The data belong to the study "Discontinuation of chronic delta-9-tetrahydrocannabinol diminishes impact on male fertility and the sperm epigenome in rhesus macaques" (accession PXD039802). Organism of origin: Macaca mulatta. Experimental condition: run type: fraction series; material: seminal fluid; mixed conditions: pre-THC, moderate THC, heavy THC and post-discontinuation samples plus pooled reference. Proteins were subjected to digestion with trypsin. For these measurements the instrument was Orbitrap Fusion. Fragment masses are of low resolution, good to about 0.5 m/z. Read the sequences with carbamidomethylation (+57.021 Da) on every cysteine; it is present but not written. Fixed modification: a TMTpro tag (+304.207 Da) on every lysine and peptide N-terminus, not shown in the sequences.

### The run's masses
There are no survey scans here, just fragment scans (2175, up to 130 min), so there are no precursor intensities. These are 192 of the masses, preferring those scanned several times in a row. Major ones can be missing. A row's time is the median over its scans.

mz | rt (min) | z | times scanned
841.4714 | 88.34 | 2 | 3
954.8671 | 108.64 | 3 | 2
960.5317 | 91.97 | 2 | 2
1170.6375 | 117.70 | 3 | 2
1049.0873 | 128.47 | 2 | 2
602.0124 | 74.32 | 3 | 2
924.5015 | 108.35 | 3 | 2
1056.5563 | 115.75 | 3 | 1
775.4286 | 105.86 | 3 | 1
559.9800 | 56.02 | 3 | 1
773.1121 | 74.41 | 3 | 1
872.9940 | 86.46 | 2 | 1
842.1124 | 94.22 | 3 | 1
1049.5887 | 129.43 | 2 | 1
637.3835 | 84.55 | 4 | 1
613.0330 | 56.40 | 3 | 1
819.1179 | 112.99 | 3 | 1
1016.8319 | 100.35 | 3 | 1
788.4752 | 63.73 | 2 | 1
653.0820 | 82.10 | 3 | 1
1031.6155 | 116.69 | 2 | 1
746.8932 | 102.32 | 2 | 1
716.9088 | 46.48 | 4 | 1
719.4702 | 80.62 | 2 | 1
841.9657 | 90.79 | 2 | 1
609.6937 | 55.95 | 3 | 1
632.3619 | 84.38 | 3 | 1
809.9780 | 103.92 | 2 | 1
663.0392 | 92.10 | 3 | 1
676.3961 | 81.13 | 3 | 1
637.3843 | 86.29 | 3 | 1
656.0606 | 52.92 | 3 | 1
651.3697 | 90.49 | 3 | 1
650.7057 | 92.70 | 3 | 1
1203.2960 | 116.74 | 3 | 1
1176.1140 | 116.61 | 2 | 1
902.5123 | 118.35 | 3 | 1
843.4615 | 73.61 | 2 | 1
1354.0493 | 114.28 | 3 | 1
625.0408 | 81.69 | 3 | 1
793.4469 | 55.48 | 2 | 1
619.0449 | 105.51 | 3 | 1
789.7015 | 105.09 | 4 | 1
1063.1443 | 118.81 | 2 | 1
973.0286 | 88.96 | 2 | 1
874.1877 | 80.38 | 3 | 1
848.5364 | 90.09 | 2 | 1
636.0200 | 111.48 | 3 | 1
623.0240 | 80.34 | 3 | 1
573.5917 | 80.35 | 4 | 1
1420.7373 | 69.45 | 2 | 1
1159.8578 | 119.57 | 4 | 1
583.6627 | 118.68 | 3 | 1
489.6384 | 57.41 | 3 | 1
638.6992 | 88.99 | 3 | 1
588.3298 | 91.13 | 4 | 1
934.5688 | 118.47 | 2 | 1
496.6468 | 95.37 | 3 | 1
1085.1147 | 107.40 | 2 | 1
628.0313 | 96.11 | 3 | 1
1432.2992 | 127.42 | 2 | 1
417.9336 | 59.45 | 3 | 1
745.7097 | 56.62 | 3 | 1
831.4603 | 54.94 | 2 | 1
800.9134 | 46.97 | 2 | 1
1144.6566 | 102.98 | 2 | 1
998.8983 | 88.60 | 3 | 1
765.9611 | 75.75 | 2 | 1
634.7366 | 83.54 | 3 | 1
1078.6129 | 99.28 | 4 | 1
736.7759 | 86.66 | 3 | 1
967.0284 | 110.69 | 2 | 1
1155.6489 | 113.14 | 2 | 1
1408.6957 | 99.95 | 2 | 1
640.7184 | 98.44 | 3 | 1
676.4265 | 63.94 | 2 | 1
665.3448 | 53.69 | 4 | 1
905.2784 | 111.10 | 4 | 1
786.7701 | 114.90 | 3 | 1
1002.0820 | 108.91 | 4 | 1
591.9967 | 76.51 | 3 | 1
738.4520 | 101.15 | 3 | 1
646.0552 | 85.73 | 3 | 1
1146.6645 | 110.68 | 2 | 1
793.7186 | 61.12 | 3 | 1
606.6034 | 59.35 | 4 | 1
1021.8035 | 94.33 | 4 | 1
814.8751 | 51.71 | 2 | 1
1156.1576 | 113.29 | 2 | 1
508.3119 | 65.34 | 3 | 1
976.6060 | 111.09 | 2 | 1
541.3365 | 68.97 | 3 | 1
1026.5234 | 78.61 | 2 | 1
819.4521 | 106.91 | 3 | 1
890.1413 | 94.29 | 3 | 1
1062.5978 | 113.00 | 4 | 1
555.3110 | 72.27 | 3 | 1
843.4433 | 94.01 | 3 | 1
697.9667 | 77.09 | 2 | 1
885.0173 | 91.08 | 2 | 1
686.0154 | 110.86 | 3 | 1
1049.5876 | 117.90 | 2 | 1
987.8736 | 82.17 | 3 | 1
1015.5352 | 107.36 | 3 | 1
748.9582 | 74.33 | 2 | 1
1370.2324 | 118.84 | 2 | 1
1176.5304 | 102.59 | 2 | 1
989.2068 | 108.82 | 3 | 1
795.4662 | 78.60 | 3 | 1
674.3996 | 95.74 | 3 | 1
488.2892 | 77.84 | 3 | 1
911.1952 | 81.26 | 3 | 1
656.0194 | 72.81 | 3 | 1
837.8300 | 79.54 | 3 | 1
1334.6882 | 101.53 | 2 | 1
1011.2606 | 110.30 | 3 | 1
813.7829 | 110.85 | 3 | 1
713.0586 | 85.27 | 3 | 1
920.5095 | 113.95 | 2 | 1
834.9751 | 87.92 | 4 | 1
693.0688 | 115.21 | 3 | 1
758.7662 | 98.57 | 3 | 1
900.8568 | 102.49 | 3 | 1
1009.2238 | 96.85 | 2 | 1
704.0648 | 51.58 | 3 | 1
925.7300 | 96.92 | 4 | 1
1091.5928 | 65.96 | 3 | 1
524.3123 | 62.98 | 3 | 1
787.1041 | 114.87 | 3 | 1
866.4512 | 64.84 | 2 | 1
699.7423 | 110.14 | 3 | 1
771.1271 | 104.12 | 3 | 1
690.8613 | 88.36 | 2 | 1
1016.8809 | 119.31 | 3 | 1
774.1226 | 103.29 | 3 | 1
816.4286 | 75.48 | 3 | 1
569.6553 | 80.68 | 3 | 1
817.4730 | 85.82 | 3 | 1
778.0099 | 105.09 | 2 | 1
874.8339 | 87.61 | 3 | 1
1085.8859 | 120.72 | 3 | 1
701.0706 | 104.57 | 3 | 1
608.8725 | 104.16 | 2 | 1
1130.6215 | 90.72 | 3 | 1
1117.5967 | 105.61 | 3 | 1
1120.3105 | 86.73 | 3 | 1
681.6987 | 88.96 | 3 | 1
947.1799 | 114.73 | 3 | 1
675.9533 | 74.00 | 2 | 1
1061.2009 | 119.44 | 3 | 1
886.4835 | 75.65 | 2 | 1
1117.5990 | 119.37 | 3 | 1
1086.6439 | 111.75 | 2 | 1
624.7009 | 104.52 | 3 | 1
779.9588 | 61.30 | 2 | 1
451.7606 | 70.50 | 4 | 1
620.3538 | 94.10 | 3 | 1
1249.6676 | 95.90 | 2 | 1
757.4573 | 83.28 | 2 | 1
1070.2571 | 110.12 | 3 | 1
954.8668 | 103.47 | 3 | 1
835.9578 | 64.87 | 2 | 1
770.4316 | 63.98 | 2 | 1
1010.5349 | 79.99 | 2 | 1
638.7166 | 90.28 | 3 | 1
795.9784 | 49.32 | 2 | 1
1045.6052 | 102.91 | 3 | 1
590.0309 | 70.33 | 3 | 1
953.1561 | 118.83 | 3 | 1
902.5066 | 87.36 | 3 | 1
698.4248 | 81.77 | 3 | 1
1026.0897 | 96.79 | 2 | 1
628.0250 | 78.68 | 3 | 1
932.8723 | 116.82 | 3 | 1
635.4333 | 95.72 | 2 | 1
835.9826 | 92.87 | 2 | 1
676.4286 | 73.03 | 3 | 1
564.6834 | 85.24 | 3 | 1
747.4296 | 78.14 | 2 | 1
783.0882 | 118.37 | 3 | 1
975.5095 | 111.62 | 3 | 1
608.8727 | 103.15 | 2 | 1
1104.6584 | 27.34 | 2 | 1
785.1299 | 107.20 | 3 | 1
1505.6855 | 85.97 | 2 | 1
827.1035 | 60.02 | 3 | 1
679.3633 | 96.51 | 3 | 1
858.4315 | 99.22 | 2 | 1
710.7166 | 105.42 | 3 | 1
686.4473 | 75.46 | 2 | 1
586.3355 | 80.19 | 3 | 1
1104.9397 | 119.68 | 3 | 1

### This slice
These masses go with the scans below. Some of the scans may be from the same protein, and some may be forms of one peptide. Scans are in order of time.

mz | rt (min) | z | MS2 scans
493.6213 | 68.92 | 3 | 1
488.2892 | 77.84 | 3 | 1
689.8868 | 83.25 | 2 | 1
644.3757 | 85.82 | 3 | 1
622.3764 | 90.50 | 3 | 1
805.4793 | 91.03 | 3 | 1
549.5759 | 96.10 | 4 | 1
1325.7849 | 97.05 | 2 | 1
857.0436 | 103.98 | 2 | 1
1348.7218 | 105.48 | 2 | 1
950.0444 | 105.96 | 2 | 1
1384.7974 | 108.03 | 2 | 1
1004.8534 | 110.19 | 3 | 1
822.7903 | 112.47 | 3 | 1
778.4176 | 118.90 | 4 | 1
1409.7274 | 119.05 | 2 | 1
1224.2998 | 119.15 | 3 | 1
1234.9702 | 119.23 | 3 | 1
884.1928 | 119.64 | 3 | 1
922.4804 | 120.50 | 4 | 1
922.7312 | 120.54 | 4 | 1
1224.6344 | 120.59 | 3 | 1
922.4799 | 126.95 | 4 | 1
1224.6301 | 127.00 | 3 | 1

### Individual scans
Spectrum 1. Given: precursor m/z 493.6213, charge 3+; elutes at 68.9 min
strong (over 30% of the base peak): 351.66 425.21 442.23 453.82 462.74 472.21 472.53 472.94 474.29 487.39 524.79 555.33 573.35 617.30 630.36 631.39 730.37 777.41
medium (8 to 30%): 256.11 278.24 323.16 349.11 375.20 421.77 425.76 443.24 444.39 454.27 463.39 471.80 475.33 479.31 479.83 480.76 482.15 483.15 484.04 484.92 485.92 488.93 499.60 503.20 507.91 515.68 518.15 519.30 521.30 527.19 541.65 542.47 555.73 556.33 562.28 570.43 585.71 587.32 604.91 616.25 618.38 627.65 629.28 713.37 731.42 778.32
Peak labels:
630.36,y6
442.23,b1
777.41,y7
425.21,b4(2+)
555.33,b2
474.29,y4
351.66,b3(2+)
453.82,b5(2+)
631.39,y6 iso1
573.35,y5
462.74,y8(2+)
519.30,y9(2+)
778.32,y7 iso1
475.33,y4 iso1
443.24,b1 iso1
278.24,b2(2+) or y5-H2O(2+)
375.20,y3
503.20,b6(2+)
Possible sequences:
#1 HLFM(ox)GVVSLR | confident
Protein: Alpha-2-HS-glycoprotein (EGK_11811, G7MJ30)

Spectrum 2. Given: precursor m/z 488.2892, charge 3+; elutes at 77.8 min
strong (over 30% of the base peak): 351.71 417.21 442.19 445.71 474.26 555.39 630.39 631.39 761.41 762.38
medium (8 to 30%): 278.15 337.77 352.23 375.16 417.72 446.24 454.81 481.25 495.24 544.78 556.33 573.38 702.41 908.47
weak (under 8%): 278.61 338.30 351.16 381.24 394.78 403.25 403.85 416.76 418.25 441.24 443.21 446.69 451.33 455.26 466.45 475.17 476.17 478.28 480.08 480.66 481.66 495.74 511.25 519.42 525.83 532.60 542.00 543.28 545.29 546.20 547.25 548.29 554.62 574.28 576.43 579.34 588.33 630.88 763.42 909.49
Compared with scan 1, the neutral mass is about 16.00 Da lighter. Shared peaks include that scan's b1, b2, b3(2+), y3, y4, y5 and y6. Shifted by that mass, divided by the ion's charge: scan 1's b4(2+) to 417.21, b5(2+) to 445.71, b6(2+) to 495.24, y7 to 761.41, y8(2+) to 454.81.
Peak labels:
630.39,y6
761.41,y7
351.71,b3(2+)
445.71,b5(2+)
474.26,y4
555.39,b2
442.19,b1
417.21,b4(2+)
762.38,y7 iso1
278.15,b2(2+) or y5-H2O(2+)
573.38,y5
556.33,b2 iso1
544.78,b7(2+)
375.16,y3
702.41,b3
908.47,y8
454.81,y8(2+)
495.24,b6(2+)
574.28,y5 iso1
909.49,y8 iso1
381.24,y7(2+)
511.25,y9(2+)
443.21,b1 iso1
475.17,y4 iso1
588.33,b8(2+)
Possible sequences:
#1 HLFMGVVSLR | confident
Protein: Alpha-2-HS-glycoprotein (EGK_11811, G7MJ30)

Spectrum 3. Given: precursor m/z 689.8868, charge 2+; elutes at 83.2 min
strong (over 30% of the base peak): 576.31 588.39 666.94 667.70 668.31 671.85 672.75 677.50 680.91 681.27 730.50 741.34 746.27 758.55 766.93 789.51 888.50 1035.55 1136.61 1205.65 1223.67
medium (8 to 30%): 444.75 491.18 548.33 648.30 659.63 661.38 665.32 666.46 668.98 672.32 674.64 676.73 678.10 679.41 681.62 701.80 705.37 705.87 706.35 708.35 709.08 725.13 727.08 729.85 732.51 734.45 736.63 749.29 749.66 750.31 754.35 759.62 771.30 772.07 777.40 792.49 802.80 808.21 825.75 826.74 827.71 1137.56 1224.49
Peak labels:
680.91,precursor-H2O(2+)
1035.55,b7
888.50,b6
1223.67,b9
1136.61,b8
789.51,b5
588.39,b3
1205.65,b9-H2O
491.18,y4
1137.56,b8 iso1
1224.49,b9 iso1
Possible sequences:
#1 LGISNVFTSH | confident
Protein: Serpin family A member 5 (SERPINA5, A0A5F8AF89)

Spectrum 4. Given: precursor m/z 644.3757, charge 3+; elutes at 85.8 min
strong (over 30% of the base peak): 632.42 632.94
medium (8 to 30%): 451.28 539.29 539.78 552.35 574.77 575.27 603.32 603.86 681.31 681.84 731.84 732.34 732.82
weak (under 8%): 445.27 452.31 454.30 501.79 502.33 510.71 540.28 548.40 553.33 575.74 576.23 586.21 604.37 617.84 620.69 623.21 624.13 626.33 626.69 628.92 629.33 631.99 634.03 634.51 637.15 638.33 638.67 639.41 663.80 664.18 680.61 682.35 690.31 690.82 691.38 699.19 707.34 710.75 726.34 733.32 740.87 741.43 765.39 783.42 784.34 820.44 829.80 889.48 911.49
Peak labels:
451.28,y1
731.84,b13-H2O(2+)
552.35,y2
603.32,b10(2+)
681.31,b12-H2O(2+)
574.77,b9(2+)
539.29,b8(2+)
783.42,y5
452.31,y1 iso1
553.33,y2 iso1
726.34,y4
639.41,y3
820.44,b5
707.34,b4
784.34,y5 iso1
Possible sequences:
#1 SLAMLSLGAGSSTK | fairly confident
Protein: Serpin family A member 5 (SERPINA5, A0A5F8AF89)

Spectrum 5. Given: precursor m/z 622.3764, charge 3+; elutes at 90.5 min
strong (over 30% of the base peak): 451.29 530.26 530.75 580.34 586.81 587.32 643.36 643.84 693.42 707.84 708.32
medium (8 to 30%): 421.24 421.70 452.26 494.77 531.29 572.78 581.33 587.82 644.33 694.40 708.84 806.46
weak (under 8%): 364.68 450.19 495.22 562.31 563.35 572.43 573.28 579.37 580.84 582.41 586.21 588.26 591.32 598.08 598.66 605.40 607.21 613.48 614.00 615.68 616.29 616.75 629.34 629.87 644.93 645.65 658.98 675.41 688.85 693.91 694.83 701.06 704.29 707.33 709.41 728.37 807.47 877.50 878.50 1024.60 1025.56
Peak labels:
586.81,b9(2+)
580.34,y2
643.36,b10(2+)
530.26,b8(2+)
707.84,b11(2+)
693.42,y3
451.29,y1
494.77,b7(2+)
806.46,y4
452.26,y1 iso1
421.70,b6(2+)
877.50,y5
807.47,y4 iso1
364.68,b5(2+)
591.32,b4
1024.60,y6
573.28,b4-H2O
562.31,y2-H2O
1025.56,y6 iso1
878.50,y5 iso1
728.37,b5
675.41,y3-H2O
Possible sequences:
#1 SGAAHLFALLEK | confident
Protein: ATP-binding cassette sub-family B member 5 (ABCB5, F7CIT5)

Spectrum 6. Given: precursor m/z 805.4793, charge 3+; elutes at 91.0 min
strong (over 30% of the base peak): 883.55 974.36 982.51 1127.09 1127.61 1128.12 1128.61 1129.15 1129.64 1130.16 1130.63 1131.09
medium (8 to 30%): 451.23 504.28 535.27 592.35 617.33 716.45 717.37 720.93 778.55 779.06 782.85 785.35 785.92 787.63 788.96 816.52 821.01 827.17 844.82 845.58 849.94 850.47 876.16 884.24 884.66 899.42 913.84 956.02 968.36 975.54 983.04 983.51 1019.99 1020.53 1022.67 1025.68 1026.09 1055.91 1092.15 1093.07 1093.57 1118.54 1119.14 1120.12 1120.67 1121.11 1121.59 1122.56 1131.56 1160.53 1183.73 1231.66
Peak labels:
982.51,y3 or b12(2+)
974.36,b6
883.55,y2
845.58,b5
451.23,y1
720.93,y7(2+)
716.45,b4
617.33,b3
975.54,b6 iso1
785.35,y8(2+)
956.02,y11(2+)
1183.73,y5
1231.66,b8
1019.99,y12(2+)
899.42,y10(2+)
504.28,b2
849.94,y9(2+)
1160.53,b7
717.37,b4 iso1
Possible sequences:
#1 AQLVEEWANSVKK | confident
Protein: Neuroserpin (SERPINI1, F6V360)

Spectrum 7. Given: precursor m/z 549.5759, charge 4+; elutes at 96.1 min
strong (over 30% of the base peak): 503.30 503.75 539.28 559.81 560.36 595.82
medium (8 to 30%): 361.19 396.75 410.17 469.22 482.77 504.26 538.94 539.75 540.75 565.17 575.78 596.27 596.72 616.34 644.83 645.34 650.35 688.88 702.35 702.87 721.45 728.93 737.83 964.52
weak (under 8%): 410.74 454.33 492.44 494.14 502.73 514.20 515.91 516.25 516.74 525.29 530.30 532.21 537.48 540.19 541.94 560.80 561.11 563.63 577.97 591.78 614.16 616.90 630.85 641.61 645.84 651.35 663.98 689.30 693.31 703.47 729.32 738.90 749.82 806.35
Peak labels:
503.30,b2
559.81,y6(2+)
595.82,b9(2+)
539.28,b8(2+)
644.83,y8(2+)
702.35,y9(2+)
688.88,b10(2+)
482.77,b7(2+)
650.35,b3
616.34,y7(2+)
721.45,b4
737.83,y10(2+) or b11(2+)
565.17,y12(3+)
964.52,b7
651.35,b3 iso1
Possible sequences:
#1 VVFAADGILWPDKR | confident
Protein: Procollagen-lysine,2-oxoglutarate 5-dioxygenase 2 (PLOD2, H9FVX5)

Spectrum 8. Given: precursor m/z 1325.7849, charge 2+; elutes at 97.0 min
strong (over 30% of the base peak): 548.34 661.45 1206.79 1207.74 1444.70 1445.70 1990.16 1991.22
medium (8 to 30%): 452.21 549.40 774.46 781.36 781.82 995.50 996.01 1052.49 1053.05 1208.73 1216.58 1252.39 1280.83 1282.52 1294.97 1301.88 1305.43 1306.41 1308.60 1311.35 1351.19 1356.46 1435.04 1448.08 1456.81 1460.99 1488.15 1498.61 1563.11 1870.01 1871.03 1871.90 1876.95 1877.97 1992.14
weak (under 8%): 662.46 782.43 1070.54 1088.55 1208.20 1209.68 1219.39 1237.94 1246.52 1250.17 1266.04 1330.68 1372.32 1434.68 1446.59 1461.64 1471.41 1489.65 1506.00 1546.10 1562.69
Peak labels:
548.34,y2
1444.70,b10
1990.16,b12
1206.79,y5
1445.70,b10 iso1
1991.22,b12 iso1
1207.74,y5 iso1
661.45,y3
549.40,y2 iso1
1216.58,b8
781.36,b4
1877.97,b11 iso1
995.50,b12(2+)
1876.95,b11
1870.01,y11
774.46,y4
1563.11,y8
1435.04,y7
452.21,b1
1088.55,b7
1546.10,y8-NH3
1070.54,b7-H2O
662.46,y3 iso1
Possible sequences:
#1 FSIEGSYQLDKILPK | confident
Protein: Serpin family A member 5 (SERPINA5, A0A5F8AF89)

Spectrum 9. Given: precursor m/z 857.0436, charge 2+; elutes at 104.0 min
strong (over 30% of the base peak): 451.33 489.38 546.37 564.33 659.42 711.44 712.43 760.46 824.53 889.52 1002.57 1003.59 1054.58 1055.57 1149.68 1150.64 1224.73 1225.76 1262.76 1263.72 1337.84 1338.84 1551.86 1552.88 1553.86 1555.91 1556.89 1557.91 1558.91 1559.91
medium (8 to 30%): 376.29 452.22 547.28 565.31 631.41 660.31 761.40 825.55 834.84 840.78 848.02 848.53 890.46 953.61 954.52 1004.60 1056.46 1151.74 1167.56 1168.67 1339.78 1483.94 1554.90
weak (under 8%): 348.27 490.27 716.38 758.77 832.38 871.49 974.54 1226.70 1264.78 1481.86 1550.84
Peak labels:
711.44,y3
1002.57,b7
451.33,y1
1149.68,b8
1262.76,b9
1054.58,y6
659.42,b4
1263.72,b9 iso1
564.33,y2
824.53,y4
1150.64,b8 iso1
889.52,b6
1003.59,b7 iso1
1224.73,y8
1225.76,y8 iso1
1055.57,y6 iso1
712.43,y3 iso1
1337.84,y9
1338.84,y9 iso1
546.37,b3
489.38,b2
760.46,b5
890.46,b6 iso1
376.29,b1
825.55,y4 iso1
660.31,b4 iso1
953.61,y5
848.02,precursor-H2O(2+)
565.31,y2 iso1
452.22,y1 iso1
631.41,a4
954.52,y5 iso1
1167.56,y7
761.40,b5 iso1
1168.67,y7 iso1
547.28,b3 iso1
348.27,a1
871.49,b6-H2O
490.27,b2 iso1
974.54,a7
Possible sequences:
#1 ALGITEIFIK | confident
Protein: Neuroserpin (SERPINI1, F6V360)

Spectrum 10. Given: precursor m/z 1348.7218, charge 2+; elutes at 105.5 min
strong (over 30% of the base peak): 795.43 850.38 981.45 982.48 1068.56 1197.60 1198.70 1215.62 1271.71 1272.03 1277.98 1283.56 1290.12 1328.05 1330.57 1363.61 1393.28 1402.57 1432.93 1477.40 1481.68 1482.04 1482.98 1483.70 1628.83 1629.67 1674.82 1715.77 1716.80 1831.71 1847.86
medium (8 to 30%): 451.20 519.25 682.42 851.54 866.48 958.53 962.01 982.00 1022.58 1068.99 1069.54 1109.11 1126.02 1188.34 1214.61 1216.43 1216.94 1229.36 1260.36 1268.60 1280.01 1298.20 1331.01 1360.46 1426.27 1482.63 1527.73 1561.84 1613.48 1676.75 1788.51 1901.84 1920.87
Peak labels:
981.45,b6
1197.60,b8-H2O
850.38,y6
1482.04,y12
1215.62,b8
1628.83,y13
1674.82,b12
1283.56,y10
1068.56,b7
1629.67,y13 iso1
1198.70,b8-H2O iso1
795.43,b4
1715.77,y14
519.25,b2
682.42,b3
851.54,y6 iso1
1216.43,b8 iso1
1901.84,y16
1527.73,b11
451.20,y1
1022.58,y8
866.48,b5
Possible sequences:
#1 TLYLADSFPTNFGDSAGALK | confident
Protein: Serpin family A member 5 (SERPINA5, A0A5F8AF89)

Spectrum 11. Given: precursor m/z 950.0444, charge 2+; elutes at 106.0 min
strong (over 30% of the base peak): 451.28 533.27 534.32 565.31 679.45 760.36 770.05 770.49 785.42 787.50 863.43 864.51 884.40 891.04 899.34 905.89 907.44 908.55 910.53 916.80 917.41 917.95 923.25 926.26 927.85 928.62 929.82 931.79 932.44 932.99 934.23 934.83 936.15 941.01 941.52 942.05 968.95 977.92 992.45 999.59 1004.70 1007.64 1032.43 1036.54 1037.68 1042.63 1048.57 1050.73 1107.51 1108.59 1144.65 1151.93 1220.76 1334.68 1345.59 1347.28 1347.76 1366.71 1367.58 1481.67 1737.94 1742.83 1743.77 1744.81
Peak labels:
1036.54,b6
533.27,b2
1366.71,y9
907.44,b5
451.28,y1
1037.68,b6 iso1
679.45,y3
863.43,y5
760.36,b4
1367.58,y9 iso1
908.55,b5 iso1
941.01,precursor-H2O(2+)
1481.67,y10
1334.68,b9
992.45,y6
534.32,b2 iso1
1107.51,b7
565.31,y2
Possible sequences:
#1 LDNLFEALNNK | confident
Protein: Caspase-14 (CASP14, F7GZH3)

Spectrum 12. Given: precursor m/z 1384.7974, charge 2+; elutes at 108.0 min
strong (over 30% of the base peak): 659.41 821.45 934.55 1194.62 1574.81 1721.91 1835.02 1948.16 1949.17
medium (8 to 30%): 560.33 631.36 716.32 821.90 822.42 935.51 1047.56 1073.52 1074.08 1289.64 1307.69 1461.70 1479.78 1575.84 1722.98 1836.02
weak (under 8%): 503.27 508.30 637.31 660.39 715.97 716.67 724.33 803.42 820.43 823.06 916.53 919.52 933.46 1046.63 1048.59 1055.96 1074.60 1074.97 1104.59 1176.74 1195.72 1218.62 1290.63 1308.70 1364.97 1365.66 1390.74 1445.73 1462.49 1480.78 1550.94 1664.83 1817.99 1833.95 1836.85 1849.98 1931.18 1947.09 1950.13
Peak labels:
821.45,y5
1948.16,b16
1835.02,b15
934.55,y6
1949.17,b16 iso1
659.41,b4
1574.81,b13
1721.91,y14
1194.62,y8
1836.02,b15 iso1
1047.56,y7 or b7
1307.69,y9
1289.64,b10
1575.84,b13 iso1
1461.70,b12
1479.78,y11
935.51,y6 iso1
1722.98,y14 iso1
560.33,b3
631.36,a4
660.39,b4 iso1
1218.62,b9
1195.72,y8 iso1
508.30,y2
503.27,b2
916.53,y6-H2O
637.31,y3
1480.78,y11 iso1
1390.74,b11
1308.70,y9 iso1
1931.18,b16-NH3
724.33,y4
919.52,b6
1046.63,y17-H2O(2+)
1550.94,y12
1664.83,y13
1817.99,b15-NH3
1104.59,b8
1849.98,y15
1176.74,y8-H2O
803.42,y5-H2O
Possible sequences:
#1 VVGVPYQGNATALFILPSEGK | confident
Protein: Serpin family A member 5 (SERPINA5, A0A5F8AF89)

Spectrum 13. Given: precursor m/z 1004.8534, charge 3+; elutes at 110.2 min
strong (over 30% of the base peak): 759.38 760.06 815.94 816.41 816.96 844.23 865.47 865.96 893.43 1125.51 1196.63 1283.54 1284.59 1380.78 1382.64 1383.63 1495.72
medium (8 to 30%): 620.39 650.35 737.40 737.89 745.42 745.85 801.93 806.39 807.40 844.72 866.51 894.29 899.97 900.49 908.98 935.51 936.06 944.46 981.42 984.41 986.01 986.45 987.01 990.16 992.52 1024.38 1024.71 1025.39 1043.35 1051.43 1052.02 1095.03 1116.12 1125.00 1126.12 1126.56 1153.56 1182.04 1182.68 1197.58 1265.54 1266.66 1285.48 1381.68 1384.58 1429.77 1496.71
Peak labels:
1283.54,y12
1382.64,y13
865.47,b13(2+)
759.38,b11(2+)
815.94,b12(2+)
1284.59,y12 iso1
1383.63,y13 iso1
1125.51,y10
893.43,y8
1196.63,y11
1380.78,b10
1495.72,y14
1153.56,b8
935.51,b15-H2O(2+)
806.39,y7
1381.68,b10 iso1
1496.71,y14 iso1
986.01,b16-H2O(2+)
650.35,y5
899.97,b14-H2O(2+)
620.39,b3
894.29,y8 iso1
1182.04,b20(2+)
1024.38,y9
807.40,y7 iso1
1095.03,b18-H2O(2+)
1197.58,y11 iso1
944.46,b15(2+)
908.98,b14(2+)
Possible sequences:
#1 LTTPTYGDLNHLVSATMSGVTTCLR | confident
Protein: Tubulin beta chain (TUBB, P69895)

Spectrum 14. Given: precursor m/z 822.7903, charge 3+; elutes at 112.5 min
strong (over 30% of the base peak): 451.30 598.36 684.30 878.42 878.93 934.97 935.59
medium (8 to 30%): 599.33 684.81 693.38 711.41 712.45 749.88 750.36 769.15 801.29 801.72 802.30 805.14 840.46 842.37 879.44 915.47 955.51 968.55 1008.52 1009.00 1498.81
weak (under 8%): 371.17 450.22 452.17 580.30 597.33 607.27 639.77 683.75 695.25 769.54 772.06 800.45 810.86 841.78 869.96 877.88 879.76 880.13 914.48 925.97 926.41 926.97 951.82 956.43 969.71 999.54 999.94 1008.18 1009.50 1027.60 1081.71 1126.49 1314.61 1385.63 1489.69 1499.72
Peak labels:
598.36,y2
878.42,b14(2+)
451.30,y1
934.97,b15(2+)
684.30,b11-H2O(2+)
1009.00,b16(2+)
749.88,b12(2+)
955.51,b6
711.41,y3
840.46,y4
1498.81,b12
693.38,b11(2+) or y3-H2O
968.55,y5
599.33,y2 iso1
842.37,b5
805.14,b13-H2O(2+)
712.45,y3 iso1
695.25,b4
607.27,b9(2+)
1081.71,y6
1385.63,b11
925.97,b15-H2O(2+)
956.43,b6 iso1
1499.72,b12 iso1
452.17,y1 iso1
1314.61,b10
1126.49,b8
580.30,y2-H2O
999.54,b16-H2O(2+)
969.71,y5 iso1
Possible sequences:
#1 MSATFIGNSTAIQELFK | tentative
#2 M(ox)AATFIGNSTAIQELFK | doubtful
#3 MASTFIGNSTAIQELFK | doubtful
Different peptides fit this precursor.

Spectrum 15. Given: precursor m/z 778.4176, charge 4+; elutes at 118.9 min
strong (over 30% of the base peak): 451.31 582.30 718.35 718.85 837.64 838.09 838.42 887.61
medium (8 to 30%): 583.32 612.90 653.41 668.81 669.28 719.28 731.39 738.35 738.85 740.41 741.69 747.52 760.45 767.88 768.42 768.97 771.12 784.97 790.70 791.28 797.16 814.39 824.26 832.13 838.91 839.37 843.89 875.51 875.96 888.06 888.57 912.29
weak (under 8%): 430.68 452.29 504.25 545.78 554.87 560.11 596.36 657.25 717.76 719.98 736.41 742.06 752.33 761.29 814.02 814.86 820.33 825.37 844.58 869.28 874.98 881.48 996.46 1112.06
Peak labels:
582.30,y2
718.35,b11(2+)
451.31,y1
768.42,b12(2+)
888.06,y13(2+)
583.32,y2 iso1
747.52,b5
740.41,y4
653.41,y3
731.39,y10(2+)
452.29,y1 iso1
874.98,b14(2+)
996.46,b16(2+)
Possible sequences:
#1 SLGNALFTDLVVDVQDTFMSAMK | fairly confident
Protein: Serpin family A member 5 (SERPINA5, A0A5F8AF89)

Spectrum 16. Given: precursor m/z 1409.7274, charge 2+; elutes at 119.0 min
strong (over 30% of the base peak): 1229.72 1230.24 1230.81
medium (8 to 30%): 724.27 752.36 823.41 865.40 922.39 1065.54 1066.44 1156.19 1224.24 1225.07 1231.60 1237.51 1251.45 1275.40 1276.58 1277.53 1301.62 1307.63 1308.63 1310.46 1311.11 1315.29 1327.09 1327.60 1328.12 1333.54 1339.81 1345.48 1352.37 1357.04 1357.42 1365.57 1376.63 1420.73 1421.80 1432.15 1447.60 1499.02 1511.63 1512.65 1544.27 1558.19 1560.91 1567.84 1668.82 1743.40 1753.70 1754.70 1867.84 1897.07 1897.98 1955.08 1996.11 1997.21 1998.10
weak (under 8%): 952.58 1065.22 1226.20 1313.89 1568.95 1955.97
Peak labels:
1307.63,b10
1996.11,b16
1997.21,b16 iso1
724.27,y6
1420.73,b11
1668.82,b13
865.40,b5
1754.70,y16 iso1
1753.70,y16
752.36,b4
1897.98,b15 iso1
1251.45,y11
1308.63,b10 iso1
1567.84,b12
1065.54,b7
922.39,y8
1421.80,b11 iso1
1511.63,y13
1512.65,y13 iso1
1897.07,b15
823.41,y7
1066.44,b7 iso1
1568.95,b12 iso1
952.58,b6
Possible sequences:
#1 DGFQLSLGNALFTDLVVDVQDTF | confident
Protein: Serpin family A member 5 (SERPINA5, A0A5F8AF89)

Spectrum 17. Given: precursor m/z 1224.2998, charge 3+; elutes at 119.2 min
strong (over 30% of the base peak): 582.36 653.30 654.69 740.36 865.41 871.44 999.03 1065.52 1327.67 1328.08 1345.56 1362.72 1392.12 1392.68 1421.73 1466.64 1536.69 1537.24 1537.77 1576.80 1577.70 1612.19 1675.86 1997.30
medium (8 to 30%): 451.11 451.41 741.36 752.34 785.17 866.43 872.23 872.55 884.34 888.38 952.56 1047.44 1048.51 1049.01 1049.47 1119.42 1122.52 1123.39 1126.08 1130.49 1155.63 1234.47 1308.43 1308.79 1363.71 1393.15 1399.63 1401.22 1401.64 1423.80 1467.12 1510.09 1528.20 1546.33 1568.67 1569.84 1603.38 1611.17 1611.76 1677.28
Against scan 15, the neutral mass is about 560.24 Da heavier. The peaks in common include that scan's y1, y2, y3, y4 and y13(2+).
Peak labels:
582.36,y2
740.36,y4
1362.72,y9
1466.64,b24(2+)
871.44,y5
1065.52,b7
999.03,b16(2+)
653.30,y3
1327.67,b22(2+)
865.41,b5
1576.80,y11
1577.70,y11 iso1
1675.86,y12
752.34,b4
451.41,y1
1048.51,b7-NH3 or b17(2+)
1234.47,y8
1611.17,b27(2+)
1119.42,y7
952.56,b6
1363.71,y9 iso1
741.36,y4 iso1
1126.08,y17(2+)
866.43,b5 iso1
1510.09,b25(2+)
888.38,y13(2+)
1122.52,b8
1401.22,b23(2+)
Possible sequences:
#1 DGFQLSLGNALFTDLVVDVQDTFMSAMK | confident
Protein: Serpin family A member 5 (SERPINA5, A0A5F8AF89)

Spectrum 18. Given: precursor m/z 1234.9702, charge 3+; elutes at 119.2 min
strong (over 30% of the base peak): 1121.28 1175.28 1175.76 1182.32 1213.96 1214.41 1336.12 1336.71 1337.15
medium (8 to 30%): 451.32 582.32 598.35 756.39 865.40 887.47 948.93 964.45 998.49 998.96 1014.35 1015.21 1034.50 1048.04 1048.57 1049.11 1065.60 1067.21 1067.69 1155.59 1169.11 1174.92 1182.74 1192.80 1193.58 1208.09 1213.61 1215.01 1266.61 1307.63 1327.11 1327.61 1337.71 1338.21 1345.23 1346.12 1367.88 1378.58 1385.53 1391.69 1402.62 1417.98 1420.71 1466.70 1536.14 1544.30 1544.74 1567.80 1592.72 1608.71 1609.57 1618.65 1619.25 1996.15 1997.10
Compared with scan 17, this peptide measures about 32.01 Da heavier. Shared peaks include that scan's b5, b7, b16(2+), b22(2+) and y1. Moved by the same mass: that scan's y8 to 1266.61, y11 to 1608.71.
Peak labels:
756.39,y4
451.32,y1
998.96,b16(2+)
1567.80,b12
1048.04,b17(2+)
1420.71,b11
1065.60,b7
1996.15,b16
1608.71,y11
1327.61,b22(2+)
1997.10,b16 iso1
1609.57,y11 iso1
598.35,y2
1155.59,b19(2+)
1266.61,y8
865.40,b5
1391.69,b23-H2O(2+)
948.93,b15(2+)
1307.63,b10
1544.30,b26-H2O(2+)
1402.62,b11-H2O
Possible sequences:
#1 DGFQLSLGNALFTDLVVDVQDTFM(ox)SAM(ox)K | fairly confident
Protein: Serpin family A member 5 (SERPINA5, A0A5F8AF89)

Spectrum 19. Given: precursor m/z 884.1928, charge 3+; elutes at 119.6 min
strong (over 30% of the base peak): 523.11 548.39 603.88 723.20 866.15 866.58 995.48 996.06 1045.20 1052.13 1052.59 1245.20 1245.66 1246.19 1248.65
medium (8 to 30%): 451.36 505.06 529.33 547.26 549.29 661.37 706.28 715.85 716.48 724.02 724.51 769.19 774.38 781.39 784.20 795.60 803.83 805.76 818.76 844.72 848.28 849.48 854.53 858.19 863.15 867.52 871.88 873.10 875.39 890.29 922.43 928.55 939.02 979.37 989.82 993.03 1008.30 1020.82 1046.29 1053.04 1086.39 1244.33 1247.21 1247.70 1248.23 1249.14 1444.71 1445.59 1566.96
The same neutral mass as scan 8, in a different charge state, but 23 min later. Shared peaks include scan 8's b4, b10, b12(2+), y2, y3 and y4.
Peak labels:
723.20,b10(2+)
548.39,y2
1052.13,b13(2+)
995.48,b12(2+)
603.88,y5(2+)
781.39,b4
451.36,y1
661.37,y3
549.29,y2 iso1
939.02,b11(2+)
1444.71,b10
1445.59,b10 iso1
774.38,y4
Possible sequences:
#1 FSIEGSYQLDKILPK | confident
Protein: Serpin family A member 5 (SERPINA5, A0A5F8AF89)

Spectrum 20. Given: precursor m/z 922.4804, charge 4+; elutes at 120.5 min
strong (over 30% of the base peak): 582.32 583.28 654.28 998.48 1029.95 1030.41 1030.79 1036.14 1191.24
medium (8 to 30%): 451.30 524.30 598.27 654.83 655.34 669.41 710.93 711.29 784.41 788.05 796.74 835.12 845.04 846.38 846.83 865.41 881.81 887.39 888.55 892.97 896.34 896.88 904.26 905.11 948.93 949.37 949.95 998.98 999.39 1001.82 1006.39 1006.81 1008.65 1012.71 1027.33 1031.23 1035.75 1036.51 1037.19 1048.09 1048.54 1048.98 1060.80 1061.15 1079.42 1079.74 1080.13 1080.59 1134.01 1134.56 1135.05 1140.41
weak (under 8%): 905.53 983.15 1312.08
Compared with scan 18, this peptide measures about 16.00 Da lighter. Recurring here: scan 18's b5, b15(2+), b16(2+), b17(2+), y1 and y2.
Peak labels:
998.48,b16(2+)
598.27,y2
451.30,y1
949.37,b15(2+)
887.39,y5
1048.09,b17(2+)
865.41,b5
1134.01,y17(2+)
1060.80,y16(2+)
888.55,y5 iso1
669.41,y3
1312.08,y21(2+)
Possible sequences:
#1 DGFQLSLGNALFTDLVVDVQDTFMSAM(ox)K | leaning
#2 DGFQLSLGNALFTDLVVDVQDTFM(ox)SAMK | doubtful
Positional isomers that this scan does not fully resolve.
Protein: Serpin family A member 5 (SERPINA5, A0A5F8AF89)

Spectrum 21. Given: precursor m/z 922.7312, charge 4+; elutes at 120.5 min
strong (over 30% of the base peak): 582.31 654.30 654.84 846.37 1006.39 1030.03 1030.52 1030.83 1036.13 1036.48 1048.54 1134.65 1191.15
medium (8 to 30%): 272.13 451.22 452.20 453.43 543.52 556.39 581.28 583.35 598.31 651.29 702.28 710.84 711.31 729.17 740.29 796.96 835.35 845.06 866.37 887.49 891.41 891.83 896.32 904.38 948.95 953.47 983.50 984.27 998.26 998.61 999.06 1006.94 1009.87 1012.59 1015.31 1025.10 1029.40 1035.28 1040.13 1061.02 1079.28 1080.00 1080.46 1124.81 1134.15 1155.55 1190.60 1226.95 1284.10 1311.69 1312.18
Peak labels:
582.31,y2
846.37,y12(2+)
1048.54,b17(2+) or b7-NH3
1190.60,y18(2+)
796.96,y11(2+)
948.95,b15(2+)
1061.02,y16(2+)
1134.15,y17(2+)
998.61,b16(2+)
887.49,y5
583.35,y2 iso1
740.29,y4
1155.55,b19(2+)
1009.87,y15(2+)
1311.69,y21(2+)
451.22,y1
Possible sequences:
#1 DGFQLSLGNALFTDLVVDVQDTFM(ox)SAMK isolated at M+1 | leaning
#2 DGFQ(deam)LSLGNALFTDLVVDVQDTFM(ox)SAMK | doubtful
Protein: Serpin family A member 5 (SERPINA5, A0A5F8AF89)

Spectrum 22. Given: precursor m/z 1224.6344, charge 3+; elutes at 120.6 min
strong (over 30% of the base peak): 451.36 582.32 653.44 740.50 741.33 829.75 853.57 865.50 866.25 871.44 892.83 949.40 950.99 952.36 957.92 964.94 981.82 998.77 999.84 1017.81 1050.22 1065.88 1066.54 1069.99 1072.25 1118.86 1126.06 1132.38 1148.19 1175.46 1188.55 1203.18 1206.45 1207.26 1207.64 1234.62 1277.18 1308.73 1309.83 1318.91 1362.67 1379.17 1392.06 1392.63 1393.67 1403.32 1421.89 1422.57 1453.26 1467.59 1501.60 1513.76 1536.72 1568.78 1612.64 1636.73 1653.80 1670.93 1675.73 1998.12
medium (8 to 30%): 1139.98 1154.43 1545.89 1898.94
Compared with scan 17, this peptide measures about 1.00 Da heavier. Shared peaks include scan 17's y2, y3, y4, y5, y8, y9, y12 and y17(2+).
Peak labels:
451.36,y1
865.50,b5
1277.18,b21(2+)
1675.73,y12
1308.73,b10
1318.91,b22-H2O(2+)
740.50,y4
582.32,y2
1421.89,b11
1234.62,y8
871.44,y5
1362.67,y9
949.40,b15(2+)
1126.06,y17(2+)
1568.78,b12
1309.83,b10 iso1
653.44,y3
1545.89,b26(2+)
Possible sequences:
#1 DGFQLSLGN(deam)ALFTDLVVDVQDTFMSAMK | fairly confident
#2 DGFQ(deam)LSLGNALFTDLVVDVQDTFMSAMK | doubtful
Positional isomers that this scan does not fully resolve.
Protein: Serpin family A member 5 (SERPINA5, A0A5F8AF89)

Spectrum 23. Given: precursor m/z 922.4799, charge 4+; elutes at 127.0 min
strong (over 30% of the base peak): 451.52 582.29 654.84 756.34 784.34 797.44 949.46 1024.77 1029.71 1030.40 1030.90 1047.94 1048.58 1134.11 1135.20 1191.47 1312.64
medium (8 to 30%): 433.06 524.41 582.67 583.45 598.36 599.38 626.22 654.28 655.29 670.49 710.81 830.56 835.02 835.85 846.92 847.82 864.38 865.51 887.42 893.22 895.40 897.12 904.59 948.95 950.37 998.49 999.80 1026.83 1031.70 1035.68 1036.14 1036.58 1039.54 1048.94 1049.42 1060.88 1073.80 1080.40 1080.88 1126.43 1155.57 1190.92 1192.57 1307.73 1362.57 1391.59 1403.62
Relative to scan 18, the neutral mass is about 16.00 Da lighter. The peaks in common include that scan's b5, b10, b16(2+), b17(2+), b19(2+), y1, y2 and y4.
Peak labels:
949.46,b15(2+)
756.34,y4
1047.94,b17(2+)
451.52,y1
1134.11,y17(2+)
598.36,y2
998.49,b16(2+)
887.42,y5
1060.88,y16(2+)
1190.92,y18(2+)
865.51,b5
1155.57,b19(2+)
1307.73,b10
Possible sequences:
#1 DGFQLSLGNALFTDLVVDVQDTFMSAM(ox)K | leaning
#2 DGFQLSLGNALFTDLVVDVQDTFM(ox)SAMK | doubtful
Positional isomers that this scan does not fully resolve.
Protein: Serpin family A member 5 (SERPINA5, A0A5F8AF89)

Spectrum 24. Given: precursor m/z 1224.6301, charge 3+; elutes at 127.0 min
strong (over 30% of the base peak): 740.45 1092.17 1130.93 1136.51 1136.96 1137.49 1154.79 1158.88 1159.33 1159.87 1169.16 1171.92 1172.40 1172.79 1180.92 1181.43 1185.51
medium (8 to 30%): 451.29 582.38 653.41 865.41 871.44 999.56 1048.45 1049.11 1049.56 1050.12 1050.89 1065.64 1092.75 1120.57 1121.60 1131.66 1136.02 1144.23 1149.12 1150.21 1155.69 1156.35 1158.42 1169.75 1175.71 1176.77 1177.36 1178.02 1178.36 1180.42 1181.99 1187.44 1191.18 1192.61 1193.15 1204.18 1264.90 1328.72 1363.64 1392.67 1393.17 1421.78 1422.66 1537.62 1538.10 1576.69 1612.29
Same precursor as scan 22, but 6 min later. Recurring here: that scan's b5, b11, y1, y2, y3, y4 and y5.
Peak labels:
740.45,y4
582.38,y2
1048.45,b17(2+) or b7-NH3
451.29,y1
1065.64,b7
1421.78,b11
1422.66,b11 iso1
653.41,y3
871.44,y5
1576.69,y11
865.41,b5
Possible sequences:
#1 DGFQLSLGN(deam)ALFTDLVVDVQDTFMSAMK | leaning
#2 DGFQLSLGNALFTDLVVDVQ(deam)DTFMSAMK | doubtful
#3 DGFQ(deam)LSLGNALFTDLVVDVQDTFMSAMK | doubtful
Positional isomers that this scan does not fully resolve.
Protein: Serpin family A member 5 (SERPINA5, A0A5F8AF89), if the peptide is right

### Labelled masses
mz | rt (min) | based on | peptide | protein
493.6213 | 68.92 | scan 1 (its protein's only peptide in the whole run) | HLFM(ox)GVVSLR | Alpha-2-HS-glycoprotein (G7MJ30) (rests on one peptide)
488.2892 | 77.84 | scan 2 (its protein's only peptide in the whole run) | HLFMGVVSLR | Alpha-2-HS-glycoprotein (G7MJ30) (rests on one peptide)
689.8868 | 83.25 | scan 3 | LGISNVFTSH | SERPINA5
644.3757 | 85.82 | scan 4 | SLAMLSLGAGSSTK | SERPINA5
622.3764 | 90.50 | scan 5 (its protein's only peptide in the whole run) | SGAAHLFALLEK | ABCB5 (rests on one peptide)
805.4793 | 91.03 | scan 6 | AQLVEEWANSVKK | SERPINI1
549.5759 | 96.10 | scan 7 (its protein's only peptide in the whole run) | VVFAADGILWPDKR | PLOD2 (rests on one peptide)
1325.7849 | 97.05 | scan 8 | FSIEGSYQLDKILPK | SERPINA5
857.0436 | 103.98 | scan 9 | ALGITEIFIK | SERPINI1
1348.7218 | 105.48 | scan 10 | TLYLADSFPTNFGDSAGALK | SERPINA5
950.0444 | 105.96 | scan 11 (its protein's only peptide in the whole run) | LDNLFEALNNK | CASP14 (rests on one peptide)
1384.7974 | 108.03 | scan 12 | VVGVPYQGNATALFILPSEGK | SERPINA5
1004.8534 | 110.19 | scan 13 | LTTPTYGDLNHLVSATMSGVTTCLR | TUBB
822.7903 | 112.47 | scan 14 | MSATFIGNSTAIQELFK (only a guess) | -
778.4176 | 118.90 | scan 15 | SLGNALFTDLVVDVQDTFMSAMK | SERPINA5
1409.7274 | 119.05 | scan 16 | DGFQLSLGNALFTDLVVDVQDTF | SERPINA5
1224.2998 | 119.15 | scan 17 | DGFQLSLGNALFTDLVVDVQDTFMSAMK | SERPINA5
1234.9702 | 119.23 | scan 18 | DGFQLSLGNALFTDLVVDVQDTFM(ox)SAM(ox)K | SERPINA5
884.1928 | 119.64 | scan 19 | FSIEGSYQLDKILPK | SERPINA5
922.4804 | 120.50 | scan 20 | DGFQLSLGNALFTDLVVDVQDTFMSAM(ox)K (site uncertain) | SERPINA5
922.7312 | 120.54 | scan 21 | DGFQLSLGNALFTDLVVDVQDTFM(ox)SAMK isolated at M+1 (modification uncertain) | SERPINA5
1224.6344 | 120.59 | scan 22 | DGFQLSLGN(deam)ALFTDLVVDVQDTFMSAMK (site uncertain) | SERPINA5
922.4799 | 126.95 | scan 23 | DGFQLSLGNALFTDLVVDVQDTFMSAM(ox)K (site uncertain) | SERPINA5
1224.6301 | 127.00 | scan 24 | DGFQLSLGN(deam)ALFTDLVVDVQDTFMSAMK (uncertain) | SERPINA5, if the peptide is right

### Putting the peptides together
- Scans 3, 4, 8, 10, 12, 15, 16, 17, 18, 19, 20, 21, 22 and 23: 8 peptides of Serpin family A member 5 (SERPINA5, A0A5F8AF89). These scans cover residues 178-191, 226-273, 357-377 and 409-433 of its 1039 residues. Scan 24 may belong here too.
- Scans 6 and 9: 2 peptides of Neuroserpin (SERPINI1, F6V360). These scans cover residues 273-285 and 309-318 of its 410 residues.